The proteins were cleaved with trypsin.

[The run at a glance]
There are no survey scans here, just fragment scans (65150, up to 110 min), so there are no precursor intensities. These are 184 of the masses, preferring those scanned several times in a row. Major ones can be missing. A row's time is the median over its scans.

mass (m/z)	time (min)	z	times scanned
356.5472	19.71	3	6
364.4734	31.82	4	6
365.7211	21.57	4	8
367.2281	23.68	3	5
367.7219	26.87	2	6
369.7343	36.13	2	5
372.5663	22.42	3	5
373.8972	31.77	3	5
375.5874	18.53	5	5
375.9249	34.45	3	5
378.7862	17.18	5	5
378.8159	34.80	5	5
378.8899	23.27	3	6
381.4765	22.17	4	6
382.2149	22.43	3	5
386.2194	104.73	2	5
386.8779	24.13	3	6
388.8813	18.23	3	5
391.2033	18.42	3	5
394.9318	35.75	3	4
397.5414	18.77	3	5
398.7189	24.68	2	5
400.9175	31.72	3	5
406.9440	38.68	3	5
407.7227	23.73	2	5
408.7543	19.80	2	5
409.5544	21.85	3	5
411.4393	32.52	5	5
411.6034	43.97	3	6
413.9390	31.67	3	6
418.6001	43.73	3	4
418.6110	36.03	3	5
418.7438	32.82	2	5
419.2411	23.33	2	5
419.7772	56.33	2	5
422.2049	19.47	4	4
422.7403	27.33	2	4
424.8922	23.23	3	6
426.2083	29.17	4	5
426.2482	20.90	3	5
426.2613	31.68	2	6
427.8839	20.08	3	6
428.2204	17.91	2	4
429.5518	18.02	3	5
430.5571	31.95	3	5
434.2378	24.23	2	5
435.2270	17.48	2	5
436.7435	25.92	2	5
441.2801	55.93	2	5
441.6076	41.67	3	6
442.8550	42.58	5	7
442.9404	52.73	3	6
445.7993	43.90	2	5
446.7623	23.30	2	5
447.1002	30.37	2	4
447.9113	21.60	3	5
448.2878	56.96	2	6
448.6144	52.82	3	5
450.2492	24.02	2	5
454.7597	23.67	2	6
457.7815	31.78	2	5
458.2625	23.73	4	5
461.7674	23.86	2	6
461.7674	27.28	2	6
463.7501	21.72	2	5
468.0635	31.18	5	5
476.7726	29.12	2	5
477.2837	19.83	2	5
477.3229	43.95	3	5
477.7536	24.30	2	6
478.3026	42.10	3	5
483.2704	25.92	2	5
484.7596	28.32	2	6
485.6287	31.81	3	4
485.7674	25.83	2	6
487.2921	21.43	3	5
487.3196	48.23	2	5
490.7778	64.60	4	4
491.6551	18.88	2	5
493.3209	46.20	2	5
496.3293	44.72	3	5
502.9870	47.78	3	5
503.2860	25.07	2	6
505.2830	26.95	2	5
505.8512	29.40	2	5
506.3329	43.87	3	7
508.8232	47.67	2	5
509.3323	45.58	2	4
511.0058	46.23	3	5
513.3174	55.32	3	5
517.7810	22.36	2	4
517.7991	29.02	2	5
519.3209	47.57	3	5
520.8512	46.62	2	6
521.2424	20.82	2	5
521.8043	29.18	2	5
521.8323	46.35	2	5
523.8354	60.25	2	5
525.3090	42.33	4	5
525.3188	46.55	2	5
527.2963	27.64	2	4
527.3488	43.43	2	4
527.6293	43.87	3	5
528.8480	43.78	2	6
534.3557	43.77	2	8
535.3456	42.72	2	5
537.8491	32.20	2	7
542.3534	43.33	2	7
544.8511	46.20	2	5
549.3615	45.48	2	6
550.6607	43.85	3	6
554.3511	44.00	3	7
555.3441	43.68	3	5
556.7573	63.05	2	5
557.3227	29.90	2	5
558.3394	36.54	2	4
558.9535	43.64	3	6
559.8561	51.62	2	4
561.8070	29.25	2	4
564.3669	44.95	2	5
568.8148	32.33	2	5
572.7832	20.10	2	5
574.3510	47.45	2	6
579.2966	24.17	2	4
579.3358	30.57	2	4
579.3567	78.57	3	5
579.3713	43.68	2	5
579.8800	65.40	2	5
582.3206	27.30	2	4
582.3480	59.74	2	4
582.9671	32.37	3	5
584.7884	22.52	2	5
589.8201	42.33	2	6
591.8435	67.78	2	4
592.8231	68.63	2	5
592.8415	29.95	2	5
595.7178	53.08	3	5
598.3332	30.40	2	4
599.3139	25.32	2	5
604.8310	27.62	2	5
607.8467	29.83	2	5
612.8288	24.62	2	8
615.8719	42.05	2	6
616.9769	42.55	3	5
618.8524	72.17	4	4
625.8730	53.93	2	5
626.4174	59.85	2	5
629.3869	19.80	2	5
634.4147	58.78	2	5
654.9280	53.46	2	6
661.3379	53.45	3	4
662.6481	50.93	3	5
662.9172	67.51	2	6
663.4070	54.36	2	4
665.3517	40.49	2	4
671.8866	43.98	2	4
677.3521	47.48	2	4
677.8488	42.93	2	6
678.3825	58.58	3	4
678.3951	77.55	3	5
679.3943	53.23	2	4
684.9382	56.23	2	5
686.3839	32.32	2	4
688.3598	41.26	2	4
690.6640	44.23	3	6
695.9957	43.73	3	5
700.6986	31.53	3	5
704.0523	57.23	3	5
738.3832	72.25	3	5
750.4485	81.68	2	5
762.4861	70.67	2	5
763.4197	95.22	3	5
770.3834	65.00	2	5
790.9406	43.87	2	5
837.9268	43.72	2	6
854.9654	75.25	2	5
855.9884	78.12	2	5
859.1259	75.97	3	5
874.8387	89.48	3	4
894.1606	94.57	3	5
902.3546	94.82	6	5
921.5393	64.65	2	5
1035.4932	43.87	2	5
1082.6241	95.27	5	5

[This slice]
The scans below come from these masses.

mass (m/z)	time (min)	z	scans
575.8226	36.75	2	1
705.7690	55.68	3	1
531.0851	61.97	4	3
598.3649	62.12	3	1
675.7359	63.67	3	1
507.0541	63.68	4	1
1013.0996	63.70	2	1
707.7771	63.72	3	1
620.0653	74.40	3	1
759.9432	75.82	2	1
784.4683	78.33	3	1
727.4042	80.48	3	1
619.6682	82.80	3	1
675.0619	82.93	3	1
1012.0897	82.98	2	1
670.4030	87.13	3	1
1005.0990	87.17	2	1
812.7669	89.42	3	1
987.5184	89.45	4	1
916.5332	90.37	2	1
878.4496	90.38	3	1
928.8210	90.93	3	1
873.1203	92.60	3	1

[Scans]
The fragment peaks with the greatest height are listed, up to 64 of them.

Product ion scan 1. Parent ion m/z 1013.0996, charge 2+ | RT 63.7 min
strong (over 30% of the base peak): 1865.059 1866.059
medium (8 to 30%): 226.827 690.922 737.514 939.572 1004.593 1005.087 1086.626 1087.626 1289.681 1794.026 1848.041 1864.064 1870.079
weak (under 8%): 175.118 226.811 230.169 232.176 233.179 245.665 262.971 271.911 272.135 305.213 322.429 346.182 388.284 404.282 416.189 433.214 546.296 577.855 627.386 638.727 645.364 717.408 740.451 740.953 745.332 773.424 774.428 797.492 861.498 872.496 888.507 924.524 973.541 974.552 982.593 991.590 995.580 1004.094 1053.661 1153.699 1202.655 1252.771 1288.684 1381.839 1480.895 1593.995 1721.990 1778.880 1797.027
Best candidate: [+304.2071]-K[+304.2071]SDLTVGAVLSGNR
Probability: 0.99
Peak assignments:
y1 175.12
y3 346.18
y4 433.21
y5 546.30
y6 645.36
y8 773.42
y9 872.50
y10 973.54
y11 1086.63
y13 1288.68
b1 737.51
b3 939.57
b5 1153.70
b6 1252.77
b8++ 690.92
b9++ 740.45
y2-NH3 272.14
y4-NH3 416.19
precursor-H2O++ 1004.09
precursor-NH3++ 1004.59
whole tag 305.21
y10 isotope 974.55
precursor-NH3++ isotope 1005.09
y11 isotope 1087.63

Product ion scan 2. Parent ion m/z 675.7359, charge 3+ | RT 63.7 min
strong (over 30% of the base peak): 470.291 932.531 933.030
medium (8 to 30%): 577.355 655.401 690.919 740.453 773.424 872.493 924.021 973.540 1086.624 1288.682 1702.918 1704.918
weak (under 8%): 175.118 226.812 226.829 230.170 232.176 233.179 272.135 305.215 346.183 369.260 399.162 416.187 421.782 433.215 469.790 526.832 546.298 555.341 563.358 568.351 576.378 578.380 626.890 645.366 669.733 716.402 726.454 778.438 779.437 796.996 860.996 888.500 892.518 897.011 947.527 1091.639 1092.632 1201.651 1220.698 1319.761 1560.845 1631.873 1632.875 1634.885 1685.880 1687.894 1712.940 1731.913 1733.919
Same neutral mass as scan 1, at another charge and at about the same time. Shared peaks include scan 1's y4, y5, y6, y8, y9, y10, y11 and y13.
Best candidate: [+304.2071]-K[+304.2071]SDLTVGAVLSGNR
Probability: 0.99
Peak assignments:
y1 175.12
y3 346.18
y4 433.22
y5 546.30
y6 645.37
y7 716.40
y8 773.42
y9 872.49
y10 973.54
y11 1086.62
y12 1201.65
y13 1288.68
b1++ 369.26
b3++ 470.29
b4++ 526.83
b5++ 577.36
b6++ 626.89
b7++ 655.40
b8++ 690.92
b9++ 740.45
b10++ 797.00
y2-NH3 272.14
y4-NH3 416.19
b5-H2O++ 568.35
precursor-H2O+++ 669.73
whole tag 305.22

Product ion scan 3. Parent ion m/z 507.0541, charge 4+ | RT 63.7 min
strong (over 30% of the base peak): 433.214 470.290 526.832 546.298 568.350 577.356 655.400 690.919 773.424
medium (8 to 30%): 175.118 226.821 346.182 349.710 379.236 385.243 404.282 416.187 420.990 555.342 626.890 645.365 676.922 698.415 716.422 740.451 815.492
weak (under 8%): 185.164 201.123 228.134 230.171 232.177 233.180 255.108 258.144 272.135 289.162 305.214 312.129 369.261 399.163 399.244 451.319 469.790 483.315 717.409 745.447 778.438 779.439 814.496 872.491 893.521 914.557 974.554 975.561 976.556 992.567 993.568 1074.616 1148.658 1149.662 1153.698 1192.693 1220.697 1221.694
Same neutral mass as scan 2, in a different charge state and at about the same time. Shared peaks include that scan's b9++, y1, y3, y4, y5, y6, y8 and y9.
Best candidate: [+304.2071]-K[+304.2071]SDLTVGAVLSGNR
Probability: 0.99
Peak assignments:
y1 175.12
y2 289.16
y3 346.18
y4 433.21
y5 546.30
y6 645.37
y8 773.42
y9 872.49
b1++ 369.26
b3++ 470.29
b4++ 526.83
b5 1153.70
b5++ 577.36
b6++ 626.89
b7++ 655.40
b8++ 690.92
b9++ 740.45
y2-NH3 272.14
y4-NH3 416.19
b5-H2O++ 568.35
internal-TV 201.12
internal-VGA 228.13
internal-TVG 258.14
whole tag 305.21

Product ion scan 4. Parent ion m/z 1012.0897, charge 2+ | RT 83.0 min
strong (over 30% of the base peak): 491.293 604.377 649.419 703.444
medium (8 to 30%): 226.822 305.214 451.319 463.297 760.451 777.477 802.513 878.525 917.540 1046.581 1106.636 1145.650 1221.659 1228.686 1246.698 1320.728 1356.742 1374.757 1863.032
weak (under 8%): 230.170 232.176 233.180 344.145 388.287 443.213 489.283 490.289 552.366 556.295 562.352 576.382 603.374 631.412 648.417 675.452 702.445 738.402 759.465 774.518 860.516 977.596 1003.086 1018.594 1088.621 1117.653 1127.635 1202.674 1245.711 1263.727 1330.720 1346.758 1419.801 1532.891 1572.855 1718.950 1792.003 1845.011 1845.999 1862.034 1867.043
Best candidate: [+304.2071]-WLVVDEVTQPTK[+304.2071]
Probability: 0.99
Peak assignments:
y1 451.32
y2 552.37
y3 649.42
y4 777.48
y5 878.53
y6 977.60
y7 1106.64
y8 1221.66
y9 1320.73
y10 1419.80
y11 1532.89
b1 491.29
b2 604.38
b3 703.44
b4 802.51
b5 917.54
b6 1046.58
b7 1145.65
b8 1246.70
b9 1374.76
b11 1572.86
y3-H2O 631.41
y4-H2O 759.47
y4-NH3 760.45
y5-H2O 860.52
y7-H2O 1088.62
b7-H2O 1127.64
b8-H2O 1228.69
b9-H2O 1356.74
a1 463.30
a2 576.38
a3 675.45
a4 774.52
a7 1117.65
a9 1346.76
precursor-H2O++ 1003.09
internal-VDE 344.15
internal-VVDE 443.21
whole tag 305.21

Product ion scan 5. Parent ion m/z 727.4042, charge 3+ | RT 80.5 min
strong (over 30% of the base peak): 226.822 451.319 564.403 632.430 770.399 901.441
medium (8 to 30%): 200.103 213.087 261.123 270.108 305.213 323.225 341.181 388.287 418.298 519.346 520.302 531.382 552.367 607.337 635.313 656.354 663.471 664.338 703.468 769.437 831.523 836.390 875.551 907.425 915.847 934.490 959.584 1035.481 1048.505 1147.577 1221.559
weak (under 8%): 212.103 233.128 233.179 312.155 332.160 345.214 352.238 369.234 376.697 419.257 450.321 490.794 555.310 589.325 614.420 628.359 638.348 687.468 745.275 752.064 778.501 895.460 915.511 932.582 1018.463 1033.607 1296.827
Best candidate: [+304.2071]-NTSYMFVTGPDVIK[+304.2071]
Probability: 0.99
Peak assignments:
y1 451.32
y2 564.40
y3 663.47
y4 778.50
y5 875.55
b1 419.26
b2 520.30
b3 607.34
b4 770.40
b5 901.44
b6 1048.51
b7 1147.58
b3-H2O 589.33
internal-GPD 270.11
internal-PDV 312.16
whole tag 305.21

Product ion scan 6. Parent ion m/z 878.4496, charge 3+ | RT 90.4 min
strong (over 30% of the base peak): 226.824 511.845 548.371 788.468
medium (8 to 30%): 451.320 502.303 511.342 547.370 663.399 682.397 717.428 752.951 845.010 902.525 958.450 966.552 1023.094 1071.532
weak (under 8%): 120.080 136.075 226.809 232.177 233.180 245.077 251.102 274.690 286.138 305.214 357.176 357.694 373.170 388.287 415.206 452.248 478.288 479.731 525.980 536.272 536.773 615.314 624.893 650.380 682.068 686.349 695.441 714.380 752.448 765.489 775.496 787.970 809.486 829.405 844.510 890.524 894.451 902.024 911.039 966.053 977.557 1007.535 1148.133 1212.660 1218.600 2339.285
Best candidate: [+304.2071]-M[+15.9949]YVDEIFSGLDYANFPK[+304.2071]
Probability: 0.99
Peak assignments:
y1 451.32
y2 548.37
y2++ 274.69
y3 695.44
y4 809.49
b1 452.25
b2 615.31
b3 714.38
b4 829.41
b5 958.45
b6 1071.53
b7 1218.60
b3-CH4SO 650.38
b5-CH4SO 894.45
b6-CH4SO 1007.54
internal-GLD 286.14
internal-SGLD 373.17
immonium F 120.08
immonium Y 136.08
whole tag 305.21

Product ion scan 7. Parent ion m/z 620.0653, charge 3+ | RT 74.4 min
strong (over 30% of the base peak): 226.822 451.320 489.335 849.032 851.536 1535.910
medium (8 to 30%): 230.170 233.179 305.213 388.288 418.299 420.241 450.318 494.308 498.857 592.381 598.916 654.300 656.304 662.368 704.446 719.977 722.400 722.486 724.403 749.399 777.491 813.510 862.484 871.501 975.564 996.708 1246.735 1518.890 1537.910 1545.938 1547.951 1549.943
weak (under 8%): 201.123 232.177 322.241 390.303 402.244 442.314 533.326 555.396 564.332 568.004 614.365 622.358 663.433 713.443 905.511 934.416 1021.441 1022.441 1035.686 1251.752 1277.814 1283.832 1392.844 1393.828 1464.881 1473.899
Best candidate: [+304.2071]-DLESILK[+304.2071]K[+304.2071]
Probability: 0.99
Peak assignments:
y1 451.32
y2++ 442.31
y3 996.71
y3++ 498.86
y4++ 555.40
y5++ 598.92
y6++ 663.43
y7++ 719.98
b1 420.24
b2 533.33
b3 662.37
b4 749.40
b5 862.48
b6 975.56
whole tag 305.21

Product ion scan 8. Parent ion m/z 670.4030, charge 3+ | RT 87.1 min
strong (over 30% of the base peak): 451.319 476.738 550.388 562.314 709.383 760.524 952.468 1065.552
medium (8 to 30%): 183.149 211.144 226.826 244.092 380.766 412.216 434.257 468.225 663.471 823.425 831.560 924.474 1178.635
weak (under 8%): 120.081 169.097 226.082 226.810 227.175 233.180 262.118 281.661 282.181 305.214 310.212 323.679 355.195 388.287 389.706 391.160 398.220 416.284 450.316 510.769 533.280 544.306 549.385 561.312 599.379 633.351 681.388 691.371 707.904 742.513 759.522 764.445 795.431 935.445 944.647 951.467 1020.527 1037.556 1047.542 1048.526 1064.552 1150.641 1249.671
Best candidate: [+304.2071]-EQFNELIAPLVK[+304.2071]
Probability: 0.99
Peak assignments:
y1 451.32
y2 550.39
y3 663.47
y4 760.52
y4++ 380.77
y5 831.56
y5++ 416.28
y6 944.65
b1 434.26
b2 562.31
b3 709.38
b4 823.43
b5 952.47
b6 1065.55
b7 1178.64
b8 1249.67
y4-H2O 742.51
b2-H2O 544.31
b3-H2O 691.37
b5-NH3 935.45
b6-H2O 1047.54
b6-NH3 1048.53
a3 681.39
a4 795.43
a5 924.47
a6 1037.56
a7 1150.64
internal-AP 169.10
internal-PL-CO 183.15
internal-PL 211.14
internal-NE-H2O 226.08
internal-LI 227.18
internal-NE 244.09
internal-FN 262.12
internal-IAP 282.18
internal-PLV 310.21
internal-FNE 391.16
immonium F 120.08
whole tag 305.21

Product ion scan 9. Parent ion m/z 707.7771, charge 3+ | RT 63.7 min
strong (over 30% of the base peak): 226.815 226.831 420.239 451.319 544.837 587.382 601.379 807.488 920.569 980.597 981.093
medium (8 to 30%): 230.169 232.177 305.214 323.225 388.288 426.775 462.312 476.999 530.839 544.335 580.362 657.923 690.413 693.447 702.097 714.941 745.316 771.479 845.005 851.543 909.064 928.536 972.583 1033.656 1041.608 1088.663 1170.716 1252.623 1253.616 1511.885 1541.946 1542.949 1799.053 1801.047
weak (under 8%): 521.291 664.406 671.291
Best candidate: [+304.2071]-N[+0.9840]K[+304.2071]VHIINLEK[+304.2071]
Probability: 0.99
Peak assignments:
y1 451.32
y2 580.36
y3 693.45
y4 807.49
y5 920.57
y6 1033.66
y7 1170.72
y9++ 851.54
b1 420.24
b2++ 426.78
b4 1088.66
b4++ 544.84
b5++ 601.38
b6++ 657.92
b7++ 714.94
b8 1541.95
b8++ 771.48
precursor-NH3+++ 702.10
whole tag 305.21
b8 isotope 1542.95

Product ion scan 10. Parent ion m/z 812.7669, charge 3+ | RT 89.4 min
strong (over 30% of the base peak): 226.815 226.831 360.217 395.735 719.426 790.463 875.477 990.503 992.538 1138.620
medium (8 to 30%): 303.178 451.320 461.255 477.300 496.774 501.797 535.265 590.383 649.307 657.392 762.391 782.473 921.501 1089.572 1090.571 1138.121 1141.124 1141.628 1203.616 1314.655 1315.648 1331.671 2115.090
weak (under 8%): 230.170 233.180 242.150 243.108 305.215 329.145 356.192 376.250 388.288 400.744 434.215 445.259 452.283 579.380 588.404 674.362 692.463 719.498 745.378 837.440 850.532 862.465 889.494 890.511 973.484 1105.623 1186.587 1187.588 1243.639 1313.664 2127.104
Best candidate: [+304.2071]-ATLEAMALQNVDILNTMQR
Probability: 0.99
Peak assignments:
y2 303.18
y3 434.22
y4 535.27
y5 649.31
y6 762.39
y7 875.48
y8 990.50
y9 1089.57
y10 1203.62
y11 1331.67
b1 376.25
b2 477.30
b3 590.38
b4 719.43
b5 790.46
b6 921.50
b7 992.54
b8 1105.62
y8-NH3 973.48
y10-NH3 1186.59
y11-H2O 1313.66
y11-NH3 1314.66
internal-LQ 242.15
internal-QN 243.11
internal-NVD 329.15
internal-LQN 356.19
whole tag 305.22
y9 isotope 1090.57
y10-NH3 isotope 1187.59
y11-NH3 isotope 1315.65

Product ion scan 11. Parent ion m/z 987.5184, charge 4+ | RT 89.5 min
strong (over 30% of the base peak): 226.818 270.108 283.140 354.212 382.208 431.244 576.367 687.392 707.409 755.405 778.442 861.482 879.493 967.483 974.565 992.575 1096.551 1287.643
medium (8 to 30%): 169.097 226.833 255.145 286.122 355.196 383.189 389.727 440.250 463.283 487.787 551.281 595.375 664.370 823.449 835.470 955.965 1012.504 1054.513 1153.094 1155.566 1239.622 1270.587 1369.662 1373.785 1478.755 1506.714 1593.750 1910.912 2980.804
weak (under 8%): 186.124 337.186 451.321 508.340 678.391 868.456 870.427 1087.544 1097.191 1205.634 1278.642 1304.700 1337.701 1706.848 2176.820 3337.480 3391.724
Best candidate: [+304.2071]-GTLMATLPANVPGDIPAIGFISHVDTSPDC[+57.0215]SGK[+304.2071]
Probability: 0.99
Peak assignments:
y1 451.32
y2 508.34
y3 595.38
y4 755.41
y5 870.43
y6 967.48
y7 1054.51
y8 1155.57
y9 1270.59
y10 1369.66
y11 1506.71
y12 1593.75
y13 1706.85
y15 1910.91
y15++ 955.97
y16++ 1012.50
y18++ 1096.55
y19++ 1153.09
y22++ 1287.64
b2 463.28
b3 576.37
b4 707.41
b5 778.44
b6 879.49
b7 992.58
b11 1373.79
y18-H2O++ 1087.54
y22-H2O++ 1278.64
b6-H2O 861.48
b7-H2O 974.57
internal-PA 169.10
internal-PGD 270.11
internal-PAN 283.14
internal-PANV 382.21
internal-PGDIPA 551.28

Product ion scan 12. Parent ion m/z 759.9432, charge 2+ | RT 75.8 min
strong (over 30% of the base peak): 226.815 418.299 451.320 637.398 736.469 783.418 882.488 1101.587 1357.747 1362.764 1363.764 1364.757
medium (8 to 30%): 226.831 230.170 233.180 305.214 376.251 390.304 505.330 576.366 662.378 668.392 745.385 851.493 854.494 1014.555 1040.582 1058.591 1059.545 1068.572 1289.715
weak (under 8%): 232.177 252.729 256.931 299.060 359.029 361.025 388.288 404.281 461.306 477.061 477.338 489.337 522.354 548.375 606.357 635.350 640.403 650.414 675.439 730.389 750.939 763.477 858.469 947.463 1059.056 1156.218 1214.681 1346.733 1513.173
Best candidate: [+304.2071]-LSYDVWK[+304.2071]
Probability: 0.99
Peak assignments:
y1 451.32
y2 637.40
y3 736.47
y4 851.49
y5 1014.56
y6 1101.59
b1 418.30
b2 505.33
b3 668.39
b4 783.42
b5 882.49
b6 1068.57
a1 390.30
a2 477.34
a3 640.40
a5 854.49
precursor-H2O++ 750.94
whole tag 305.21

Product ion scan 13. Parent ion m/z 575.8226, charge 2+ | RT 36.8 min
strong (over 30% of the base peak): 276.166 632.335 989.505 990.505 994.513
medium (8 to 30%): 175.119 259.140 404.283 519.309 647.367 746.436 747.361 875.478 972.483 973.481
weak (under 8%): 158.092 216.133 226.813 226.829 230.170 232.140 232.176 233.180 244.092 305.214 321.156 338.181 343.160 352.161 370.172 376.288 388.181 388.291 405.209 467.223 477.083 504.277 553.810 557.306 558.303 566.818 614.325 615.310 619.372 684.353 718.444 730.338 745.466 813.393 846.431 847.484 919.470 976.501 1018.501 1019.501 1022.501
Best candidate: [+304.2071]-VDGAVETR
Probability: 0.99
Peak assignments:
y1 175.12
y2 276.17
y3 405.21
y4 504.28
y6 632.34
y7 747.36
b1 404.28
b2 519.31
b4 647.37
b5 746.44
b6 875.48
y1-NH3 158.09
y2-NH3 259.14
y3-NH3 388.18
y5-H2O 557.31
y6-H2O 614.33
y6-NH3 615.31
y7-NH3 730.34
a1 376.29
a4 619.37
a5 718.44
a6 847.48
precursor-H2O++ 566.82
internal-DGA 244.09
internal-DGAV 343.16
whole tag 305.21

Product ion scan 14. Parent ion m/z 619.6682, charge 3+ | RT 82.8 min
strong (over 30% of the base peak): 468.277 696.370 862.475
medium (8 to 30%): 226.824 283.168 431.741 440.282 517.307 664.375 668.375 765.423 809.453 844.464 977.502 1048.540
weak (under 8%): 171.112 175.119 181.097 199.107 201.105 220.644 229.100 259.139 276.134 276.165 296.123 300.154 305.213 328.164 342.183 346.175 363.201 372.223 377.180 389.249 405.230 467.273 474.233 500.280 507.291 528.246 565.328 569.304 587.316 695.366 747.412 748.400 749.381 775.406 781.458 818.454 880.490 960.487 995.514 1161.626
Best candidate: [+304.2071]-YPMLADPTFQLTR
Probability: 0.99
Peak assignments:
y1 175.12
y2 276.17
y3 389.25
y4 517.31
y5 664.38
y6 765.42
y7 862.48
y7++ 431.74
y8 977.50
y9 1048.54
y10 1161.63
y12++ 695.37
b1 468.28
b2 565.33
b3 696.37
b4 809.45
b5 880.49
b6 995.51
y2-NH3 259.14
y3-NH3 372.22
y4-NH3 500.28
y6-H2O 747.41
y6-NH3 748.40
y7-H2O 844.46
a1 440.28
a3 668.38
a4 781.46
internal-PT-CO 171.11
internal-PT-H2O 181.10
internal-PT 199.11
internal-PM-CO 201.11
internal-PM 229.10
internal-FQ 276.13
internal-LAD 300.15
internal-PTF-H2O 328.16
internal-PML 342.18
internal-PTF 346.18
internal-TFQ 377.18
internal-PTFQ 474.23
internal-PMLAD 528.25
internal-PTFQL 587.32
whole tag 305.21

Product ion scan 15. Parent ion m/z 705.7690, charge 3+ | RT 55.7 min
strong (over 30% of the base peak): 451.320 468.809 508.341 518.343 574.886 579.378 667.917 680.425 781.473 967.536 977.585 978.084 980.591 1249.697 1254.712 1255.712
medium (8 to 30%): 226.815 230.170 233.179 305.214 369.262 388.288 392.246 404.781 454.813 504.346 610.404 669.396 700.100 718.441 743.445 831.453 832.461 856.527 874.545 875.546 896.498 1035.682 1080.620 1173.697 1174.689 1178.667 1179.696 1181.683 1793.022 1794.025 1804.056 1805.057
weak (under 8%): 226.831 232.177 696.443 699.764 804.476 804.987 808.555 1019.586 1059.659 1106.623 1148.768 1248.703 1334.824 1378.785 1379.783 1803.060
Best candidate: [+304.2071]-K[+304.2071]AQVLADTTAGK[+304.2071]
Probability: 0.99
Peak assignments:
y1 451.32
y2 508.34
y3 579.38
y4 680.43
y5 781.47
y6 896.50
y7 967.54
y8 1080.62
y9 1179.70
y11 1378.79
b1++ 369.26
b2 808.56
b2++ 404.78
b3++ 468.81
b4 1035.68
b4++ 518.34
b5 1148.77
b5++ 574.89
b6++ 610.40
b7 1334.82
b7++ 667.92
b8++ 718.44
b10++ 804.48
precursor-H2O+++ 699.76
precursor-NH3+++ 700.10
whole tag 305.21
y11 isotope 1379.78

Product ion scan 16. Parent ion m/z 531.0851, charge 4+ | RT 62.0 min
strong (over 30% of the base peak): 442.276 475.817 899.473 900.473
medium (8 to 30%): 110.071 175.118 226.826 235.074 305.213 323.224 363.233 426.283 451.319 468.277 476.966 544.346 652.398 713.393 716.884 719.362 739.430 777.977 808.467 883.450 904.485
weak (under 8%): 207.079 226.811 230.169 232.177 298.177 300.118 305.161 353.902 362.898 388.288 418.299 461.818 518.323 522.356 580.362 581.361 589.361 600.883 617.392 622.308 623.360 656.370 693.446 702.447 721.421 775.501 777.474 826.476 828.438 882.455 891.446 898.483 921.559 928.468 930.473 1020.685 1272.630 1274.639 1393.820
The same neutral mass as scan 9, at another charge, but 2 min earlier. A modification may sit on another residue here, which would move the fragments between the two sites. Shared peaks include scan 9's y1, y2 and y3.
Best candidate: [+304.2071]-NK[+304.2071]VHIIN[+0.9840]LEK[+304.2071]
Probability: 0.99
Peak assignments:
y1 451.32
y2 580.36
y3 693.45
y4 808.47
y5 921.56
b2++ 426.28
b3++ 475.82
b4++ 544.35
b4+++ 363.23
b5++ 600.88
b7+++ 476.97
immonium H 110.07
whole tag 305.21

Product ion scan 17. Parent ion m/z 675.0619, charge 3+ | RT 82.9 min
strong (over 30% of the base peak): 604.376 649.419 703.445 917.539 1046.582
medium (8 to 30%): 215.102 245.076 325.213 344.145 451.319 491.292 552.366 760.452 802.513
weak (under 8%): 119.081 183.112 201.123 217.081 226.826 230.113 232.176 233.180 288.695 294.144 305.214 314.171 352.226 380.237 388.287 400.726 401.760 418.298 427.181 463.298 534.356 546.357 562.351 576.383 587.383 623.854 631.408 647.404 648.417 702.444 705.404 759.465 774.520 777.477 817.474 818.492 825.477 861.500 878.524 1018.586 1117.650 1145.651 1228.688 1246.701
Same neutral mass as scan 4, in a different charge state and at about the same time. The peaks in common include that scan's b6, b7, b8, y1, y2, y3, y4 and y5.
Best candidate: [+304.2071]-WLVVDEVTQPTK[+304.2071]
Probability: 0.99
Peak assignments:
y1 451.32
y2 552.37
y3 649.42
y3++ 325.21
y4 777.48
y5 878.52
b1 491.29
b2 604.38
b3 703.45
b4 802.51
b5 917.54
b6 1046.58
b7 1145.65
b8 1246.70
y2-H2O 534.36
y3-H2O 631.41
y4-H2O 759.47
y4-NH3 760.45
y4-H2O++ 380.24
y5-NH3 861.50
b8-H2O 1228.69
a1 463.30
a2 576.38
a4 774.52
a6 1018.59
a7 1117.65
internal-VT-H2O 183.11
internal-VT 201.12
internal-VD 215.10
internal-DE-CO 217.08
internal-TQ 230.11
internal-DE 245.08
internal-VVD 314.17
internal-VDE 344.15
whole tag 305.21

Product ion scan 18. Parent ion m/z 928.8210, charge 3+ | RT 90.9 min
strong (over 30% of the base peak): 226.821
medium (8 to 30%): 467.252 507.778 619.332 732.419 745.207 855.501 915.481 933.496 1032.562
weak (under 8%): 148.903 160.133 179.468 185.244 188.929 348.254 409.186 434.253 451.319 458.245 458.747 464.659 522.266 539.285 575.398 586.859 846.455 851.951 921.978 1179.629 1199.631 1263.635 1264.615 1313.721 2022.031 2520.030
Best candidate: [+304.2071]-EQGINSVFTQLSEQGIQVLSM[+15.9949]R
Probability: 0.90
Peak assignments:
y3 409.19
y4 522.27
y11 1263.64
b1 434.25
b3 619.33
b4 732.42
b5 846.46
b6 933.50
b7 1032.56
b8 1179.63
y8-CH4SO 855.50
y11-CH4SO 1199.63
b6-H2O 915.48

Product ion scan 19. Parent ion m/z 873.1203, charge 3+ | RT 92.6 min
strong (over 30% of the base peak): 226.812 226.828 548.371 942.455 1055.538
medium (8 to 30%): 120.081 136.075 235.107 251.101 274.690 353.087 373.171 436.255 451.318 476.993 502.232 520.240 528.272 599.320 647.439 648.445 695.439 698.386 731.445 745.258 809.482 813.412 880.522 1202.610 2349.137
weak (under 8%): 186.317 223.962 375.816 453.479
Compared with scan 6, this peptide measures about 15.99 Da lighter. Recurring here: scan 6's y1, y2, y2++, y3 and y4. Moved by the same mass: that scan's b1 to 436.26, b2 to 599.32, b3 to 698.39, b4 to 813.41, b5 to 942.46.
Best candidate: [+304.2071]-MYVDEIFSGLDYANFPK[+304.2071]
Probability: 0.99
Peak assignments:
y1 451.32
y2 548.37
y2++ 274.69
y3 695.44
y4 809.48
y5 880.52
b1 436.26
b2 599.32
b3 698.39
b4 813.41
b5 942.46
b6 1055.54
b7 1202.61
internal-FS 235.11
internal-SGLD 373.17
immonium F 120.08
immonium Y 136.08

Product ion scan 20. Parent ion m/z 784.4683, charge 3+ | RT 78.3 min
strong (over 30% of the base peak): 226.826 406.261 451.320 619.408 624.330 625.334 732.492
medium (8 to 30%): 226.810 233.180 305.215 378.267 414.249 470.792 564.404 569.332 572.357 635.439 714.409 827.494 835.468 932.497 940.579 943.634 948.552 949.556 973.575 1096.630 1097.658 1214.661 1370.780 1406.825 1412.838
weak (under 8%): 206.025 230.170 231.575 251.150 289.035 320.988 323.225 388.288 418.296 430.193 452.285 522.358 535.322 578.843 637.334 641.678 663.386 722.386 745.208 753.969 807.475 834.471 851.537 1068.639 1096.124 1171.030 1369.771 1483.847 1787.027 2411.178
Best candidate: [+304.2071]-TPPGGLLQSVDLHPAIK[+304.2071]
Probability: 0.99
Peak assignments:
y1 451.32
y2 564.40
y3 635.44
y4 732.49
y7 1097.66
y16++ 973.58
b1 406.26
b5 714.41
b6 827.49
b7 940.58
b8 1068.64
b11 1369.77
a1 378.27
internal-QSVD 430.19
internal-PPGGLL 535.32
whole tag 305.22
b11 isotope 1370.78

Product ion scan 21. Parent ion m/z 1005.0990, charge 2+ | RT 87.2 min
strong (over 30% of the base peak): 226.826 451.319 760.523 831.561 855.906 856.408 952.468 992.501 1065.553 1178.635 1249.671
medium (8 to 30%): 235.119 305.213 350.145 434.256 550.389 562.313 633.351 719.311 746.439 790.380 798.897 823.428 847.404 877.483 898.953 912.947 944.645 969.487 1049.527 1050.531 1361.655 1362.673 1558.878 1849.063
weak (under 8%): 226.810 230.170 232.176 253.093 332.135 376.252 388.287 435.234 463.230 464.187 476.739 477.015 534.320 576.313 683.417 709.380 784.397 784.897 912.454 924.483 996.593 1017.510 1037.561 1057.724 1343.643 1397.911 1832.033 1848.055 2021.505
The same neutral mass as scan 8, at another charge and at about the same time. The peaks in common include scan 8's b6, b7, b8, y1, y2, y4, y5 and y6.
Best candidate: [+304.2071]-EQFNELIAPLVK[+304.2071]
Probability: 0.99
Peak assignments:
y1 451.32
y2 550.39
y4 760.52
y5 831.56
y6 944.65
y7 1057.72
b1 434.26
b2 562.31
b3 709.38
b4 823.43
b5 952.47
b6 1065.55
b7 1178.64
b8 1249.67
b11 1558.88
a2 534.32
a6 1037.56
precursor-NH3++ 996.59
whole tag 305.21

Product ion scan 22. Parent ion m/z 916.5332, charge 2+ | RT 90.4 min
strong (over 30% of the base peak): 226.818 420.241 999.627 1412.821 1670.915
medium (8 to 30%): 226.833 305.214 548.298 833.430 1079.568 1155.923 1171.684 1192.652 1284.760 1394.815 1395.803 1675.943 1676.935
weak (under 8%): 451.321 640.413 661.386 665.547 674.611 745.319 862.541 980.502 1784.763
Best candidate: [+304.2071]-N[+0.9840]QLGDFVLPIAAIR
Probability: 0.99
Peak assignments:
y6 640.41
y9 999.63
y11 1171.68
y12 1284.76
y13 1412.82
b1 420.24
b2 548.30
b3 661.39
b5 833.43
b6 980.50
b7 1079.57
b8 1192.65
y13-H2O 1394.82
y13-NH3 1395.80
whole tag 305.21

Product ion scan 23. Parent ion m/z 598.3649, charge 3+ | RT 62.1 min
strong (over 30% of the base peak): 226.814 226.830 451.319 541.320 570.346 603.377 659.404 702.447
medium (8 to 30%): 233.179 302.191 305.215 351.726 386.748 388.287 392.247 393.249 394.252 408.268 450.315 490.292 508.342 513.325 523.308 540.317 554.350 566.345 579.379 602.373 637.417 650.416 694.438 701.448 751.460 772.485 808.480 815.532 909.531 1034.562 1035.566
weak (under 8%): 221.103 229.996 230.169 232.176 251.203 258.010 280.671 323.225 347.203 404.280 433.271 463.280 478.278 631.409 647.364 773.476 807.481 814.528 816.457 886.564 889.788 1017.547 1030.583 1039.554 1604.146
Best candidate: [+304.2071]-GTPVLNSGLAAGK[+304.2071]
Probability: 0.99
Peak assignments:
y1 451.32
y2 508.34
y3 579.38
y4 650.42
b2 463.28
b4 659.40
b5 772.49
b8 1030.58
a4 631.41
whole tag 305.22
Probable co-eluting peptide: [+304.2071]-QGIVLATGGGSVK[+304.2071] [z=3] - b2 490.29, b3 603.38, y3 637.42, y4 694.44, b4 702.45, y5 751.46, y6 808.48, b5 815.53, b6 886.56, y7 909.53

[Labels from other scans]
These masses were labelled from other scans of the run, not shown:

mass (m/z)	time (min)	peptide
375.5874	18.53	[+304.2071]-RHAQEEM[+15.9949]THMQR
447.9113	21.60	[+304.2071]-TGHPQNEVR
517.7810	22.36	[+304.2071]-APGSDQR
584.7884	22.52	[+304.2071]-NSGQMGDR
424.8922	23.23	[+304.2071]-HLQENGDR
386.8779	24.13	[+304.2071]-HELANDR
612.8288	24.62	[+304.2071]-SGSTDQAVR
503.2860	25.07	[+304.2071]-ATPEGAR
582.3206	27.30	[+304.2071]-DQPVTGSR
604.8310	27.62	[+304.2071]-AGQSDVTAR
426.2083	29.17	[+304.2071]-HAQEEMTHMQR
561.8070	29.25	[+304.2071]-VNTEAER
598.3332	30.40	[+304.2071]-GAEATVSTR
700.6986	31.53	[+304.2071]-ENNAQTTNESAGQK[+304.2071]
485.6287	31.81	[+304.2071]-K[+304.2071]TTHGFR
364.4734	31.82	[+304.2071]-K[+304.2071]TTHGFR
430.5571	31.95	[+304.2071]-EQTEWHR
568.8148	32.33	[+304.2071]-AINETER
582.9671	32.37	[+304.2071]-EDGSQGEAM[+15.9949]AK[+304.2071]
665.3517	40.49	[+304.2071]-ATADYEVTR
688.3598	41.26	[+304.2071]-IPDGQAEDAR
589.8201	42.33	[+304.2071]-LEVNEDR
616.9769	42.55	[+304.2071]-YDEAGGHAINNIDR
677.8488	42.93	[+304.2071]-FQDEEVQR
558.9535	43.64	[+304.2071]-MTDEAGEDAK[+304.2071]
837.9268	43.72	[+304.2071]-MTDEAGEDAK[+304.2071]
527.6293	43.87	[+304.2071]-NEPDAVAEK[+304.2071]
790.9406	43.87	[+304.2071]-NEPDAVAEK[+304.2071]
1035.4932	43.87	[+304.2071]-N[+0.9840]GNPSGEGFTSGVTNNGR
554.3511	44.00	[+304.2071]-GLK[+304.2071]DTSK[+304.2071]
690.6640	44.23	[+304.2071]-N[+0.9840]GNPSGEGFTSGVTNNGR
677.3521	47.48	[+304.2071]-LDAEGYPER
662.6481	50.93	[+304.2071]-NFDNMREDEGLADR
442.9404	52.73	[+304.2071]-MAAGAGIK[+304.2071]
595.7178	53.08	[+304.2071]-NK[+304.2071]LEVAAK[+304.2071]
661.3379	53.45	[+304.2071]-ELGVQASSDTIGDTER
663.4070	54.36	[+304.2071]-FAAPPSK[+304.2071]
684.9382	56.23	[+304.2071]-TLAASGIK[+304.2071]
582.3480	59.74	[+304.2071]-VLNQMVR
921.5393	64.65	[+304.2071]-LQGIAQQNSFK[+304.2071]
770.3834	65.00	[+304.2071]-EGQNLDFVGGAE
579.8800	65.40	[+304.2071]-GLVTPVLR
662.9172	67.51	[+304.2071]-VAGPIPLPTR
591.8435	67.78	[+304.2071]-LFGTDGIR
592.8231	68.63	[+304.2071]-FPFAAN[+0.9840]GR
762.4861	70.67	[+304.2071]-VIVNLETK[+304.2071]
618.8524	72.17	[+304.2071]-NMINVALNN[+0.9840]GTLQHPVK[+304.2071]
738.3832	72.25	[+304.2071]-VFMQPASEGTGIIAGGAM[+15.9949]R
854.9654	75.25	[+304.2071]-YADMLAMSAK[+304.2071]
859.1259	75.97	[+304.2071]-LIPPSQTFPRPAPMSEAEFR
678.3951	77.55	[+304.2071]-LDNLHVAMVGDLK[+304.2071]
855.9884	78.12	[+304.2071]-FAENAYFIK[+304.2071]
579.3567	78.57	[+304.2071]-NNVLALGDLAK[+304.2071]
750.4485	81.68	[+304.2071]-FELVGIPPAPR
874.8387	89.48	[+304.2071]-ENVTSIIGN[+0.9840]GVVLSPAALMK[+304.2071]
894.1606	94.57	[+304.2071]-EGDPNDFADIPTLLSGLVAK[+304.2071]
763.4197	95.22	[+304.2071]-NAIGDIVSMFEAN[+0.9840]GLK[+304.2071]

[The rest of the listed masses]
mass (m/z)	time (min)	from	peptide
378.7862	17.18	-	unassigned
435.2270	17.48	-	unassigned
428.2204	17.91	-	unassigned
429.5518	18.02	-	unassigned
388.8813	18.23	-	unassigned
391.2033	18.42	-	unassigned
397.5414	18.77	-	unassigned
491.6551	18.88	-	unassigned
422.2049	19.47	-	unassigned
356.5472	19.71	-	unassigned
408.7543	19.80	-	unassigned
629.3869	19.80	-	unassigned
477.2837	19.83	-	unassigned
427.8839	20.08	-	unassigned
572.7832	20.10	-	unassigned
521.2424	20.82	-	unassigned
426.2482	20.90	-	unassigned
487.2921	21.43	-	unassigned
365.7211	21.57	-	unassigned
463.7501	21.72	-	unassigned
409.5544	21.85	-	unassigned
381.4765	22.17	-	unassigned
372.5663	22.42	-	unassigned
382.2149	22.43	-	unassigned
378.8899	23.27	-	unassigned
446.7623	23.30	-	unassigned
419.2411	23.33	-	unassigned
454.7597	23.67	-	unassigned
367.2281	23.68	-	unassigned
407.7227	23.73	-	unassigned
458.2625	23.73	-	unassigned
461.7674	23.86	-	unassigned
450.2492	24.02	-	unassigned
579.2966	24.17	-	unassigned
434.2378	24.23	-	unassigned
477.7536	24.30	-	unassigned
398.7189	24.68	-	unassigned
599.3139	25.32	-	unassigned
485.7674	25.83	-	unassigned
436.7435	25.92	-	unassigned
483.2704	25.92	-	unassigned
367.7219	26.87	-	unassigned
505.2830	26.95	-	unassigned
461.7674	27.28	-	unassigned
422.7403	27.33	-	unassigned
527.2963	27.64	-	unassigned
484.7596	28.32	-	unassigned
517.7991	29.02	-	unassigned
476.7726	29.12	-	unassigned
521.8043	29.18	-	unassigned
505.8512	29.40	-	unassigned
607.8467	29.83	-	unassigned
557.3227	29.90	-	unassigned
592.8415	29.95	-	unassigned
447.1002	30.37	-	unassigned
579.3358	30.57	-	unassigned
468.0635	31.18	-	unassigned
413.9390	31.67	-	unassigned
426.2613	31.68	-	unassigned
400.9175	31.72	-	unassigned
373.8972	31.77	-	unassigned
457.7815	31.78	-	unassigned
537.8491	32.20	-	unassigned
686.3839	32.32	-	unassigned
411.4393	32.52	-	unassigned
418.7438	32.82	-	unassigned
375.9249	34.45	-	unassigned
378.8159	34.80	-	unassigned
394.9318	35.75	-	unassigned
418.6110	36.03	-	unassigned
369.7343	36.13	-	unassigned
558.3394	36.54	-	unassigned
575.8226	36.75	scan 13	[+304.2071]-VDGAVETR
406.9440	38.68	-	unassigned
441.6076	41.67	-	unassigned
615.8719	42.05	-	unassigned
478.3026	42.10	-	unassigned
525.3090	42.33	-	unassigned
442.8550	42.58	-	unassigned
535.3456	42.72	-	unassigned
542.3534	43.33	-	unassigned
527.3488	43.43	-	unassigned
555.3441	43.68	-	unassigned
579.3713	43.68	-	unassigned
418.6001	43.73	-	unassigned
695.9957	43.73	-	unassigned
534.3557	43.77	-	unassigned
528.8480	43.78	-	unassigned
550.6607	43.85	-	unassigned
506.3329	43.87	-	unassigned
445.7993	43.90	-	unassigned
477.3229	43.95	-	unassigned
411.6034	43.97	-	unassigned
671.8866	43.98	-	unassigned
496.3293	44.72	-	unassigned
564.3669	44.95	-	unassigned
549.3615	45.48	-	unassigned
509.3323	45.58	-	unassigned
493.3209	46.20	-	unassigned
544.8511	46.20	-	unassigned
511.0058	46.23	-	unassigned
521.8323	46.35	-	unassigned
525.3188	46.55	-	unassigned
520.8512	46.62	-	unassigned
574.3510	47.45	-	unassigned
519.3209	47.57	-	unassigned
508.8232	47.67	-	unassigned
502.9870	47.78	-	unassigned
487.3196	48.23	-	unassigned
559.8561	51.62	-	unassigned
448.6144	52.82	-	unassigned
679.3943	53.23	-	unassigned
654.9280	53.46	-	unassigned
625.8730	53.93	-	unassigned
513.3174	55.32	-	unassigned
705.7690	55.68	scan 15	[+304.2071]-K[+304.2071]AQVLADTTAGK[+304.2071]
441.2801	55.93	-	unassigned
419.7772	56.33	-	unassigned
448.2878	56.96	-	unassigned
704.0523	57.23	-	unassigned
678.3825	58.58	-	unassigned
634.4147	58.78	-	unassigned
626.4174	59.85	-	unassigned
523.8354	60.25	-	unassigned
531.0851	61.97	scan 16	[+304.2071]-NK[+304.2071]VHIIN[+0.9840]LEK[+304.2071]
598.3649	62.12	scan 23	[+304.2071]-GTPVLNSGLAAGK[+304.2071]
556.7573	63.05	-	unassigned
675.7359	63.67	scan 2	[+304.2071]-K[+304.2071]SDLTVGAVLSGNR
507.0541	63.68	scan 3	[+304.2071]-K[+304.2071]SDLTVGAVLSGNR
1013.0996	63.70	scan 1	[+304.2071]-K[+304.2071]SDLTVGAVLSGNR
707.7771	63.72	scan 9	[+304.2071]-N[+0.9840]K[+304.2071]VHIINLEK[+304.2071]
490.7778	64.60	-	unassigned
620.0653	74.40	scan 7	[+304.2071]-DLESILK[+304.2071]K[+304.2071]
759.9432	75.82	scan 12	[+304.2071]-LSYDVWK[+304.2071]
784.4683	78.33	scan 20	[+304.2071]-TPPGGLLQSVDLHPAIK[+304.2071]
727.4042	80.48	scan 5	[+304.2071]-NTSYMFVTGPDVIK[+304.2071]
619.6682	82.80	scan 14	[+304.2071]-YPMLADPTFQLTR
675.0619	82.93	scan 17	[+304.2071]-WLVVDEVTQPTK[+304.2071]
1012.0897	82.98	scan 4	[+304.2071]-WLVVDEVTQPTK[+304.2071]
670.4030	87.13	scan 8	[+304.2071]-EQFNELIAPLVK[+304.2071]
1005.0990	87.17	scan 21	[+304.2071]-EQFNELIAPLVK[+304.2071]
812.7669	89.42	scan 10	[+304.2071]-ATLEAMALQNVDILNTMQR
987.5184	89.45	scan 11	[+304.2071]-GTLMATLPANVPGDIPAIGFISHVDTSPDC[+57.0215]SGK[+304.2071]
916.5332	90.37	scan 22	[+304.2071]-N[+0.9840]QLGDFVLPIAAIR
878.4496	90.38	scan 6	[+304.2071]-M[+15.9949]YVDEIFSGLDYANFPK[+304.2071]
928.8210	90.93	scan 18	[+304.2071]-EQGINSVFTQLSEQGIQVLSM[+15.9949]R
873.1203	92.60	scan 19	[+304.2071]-MYVDEIFSGLDYANFPK[+304.2071]
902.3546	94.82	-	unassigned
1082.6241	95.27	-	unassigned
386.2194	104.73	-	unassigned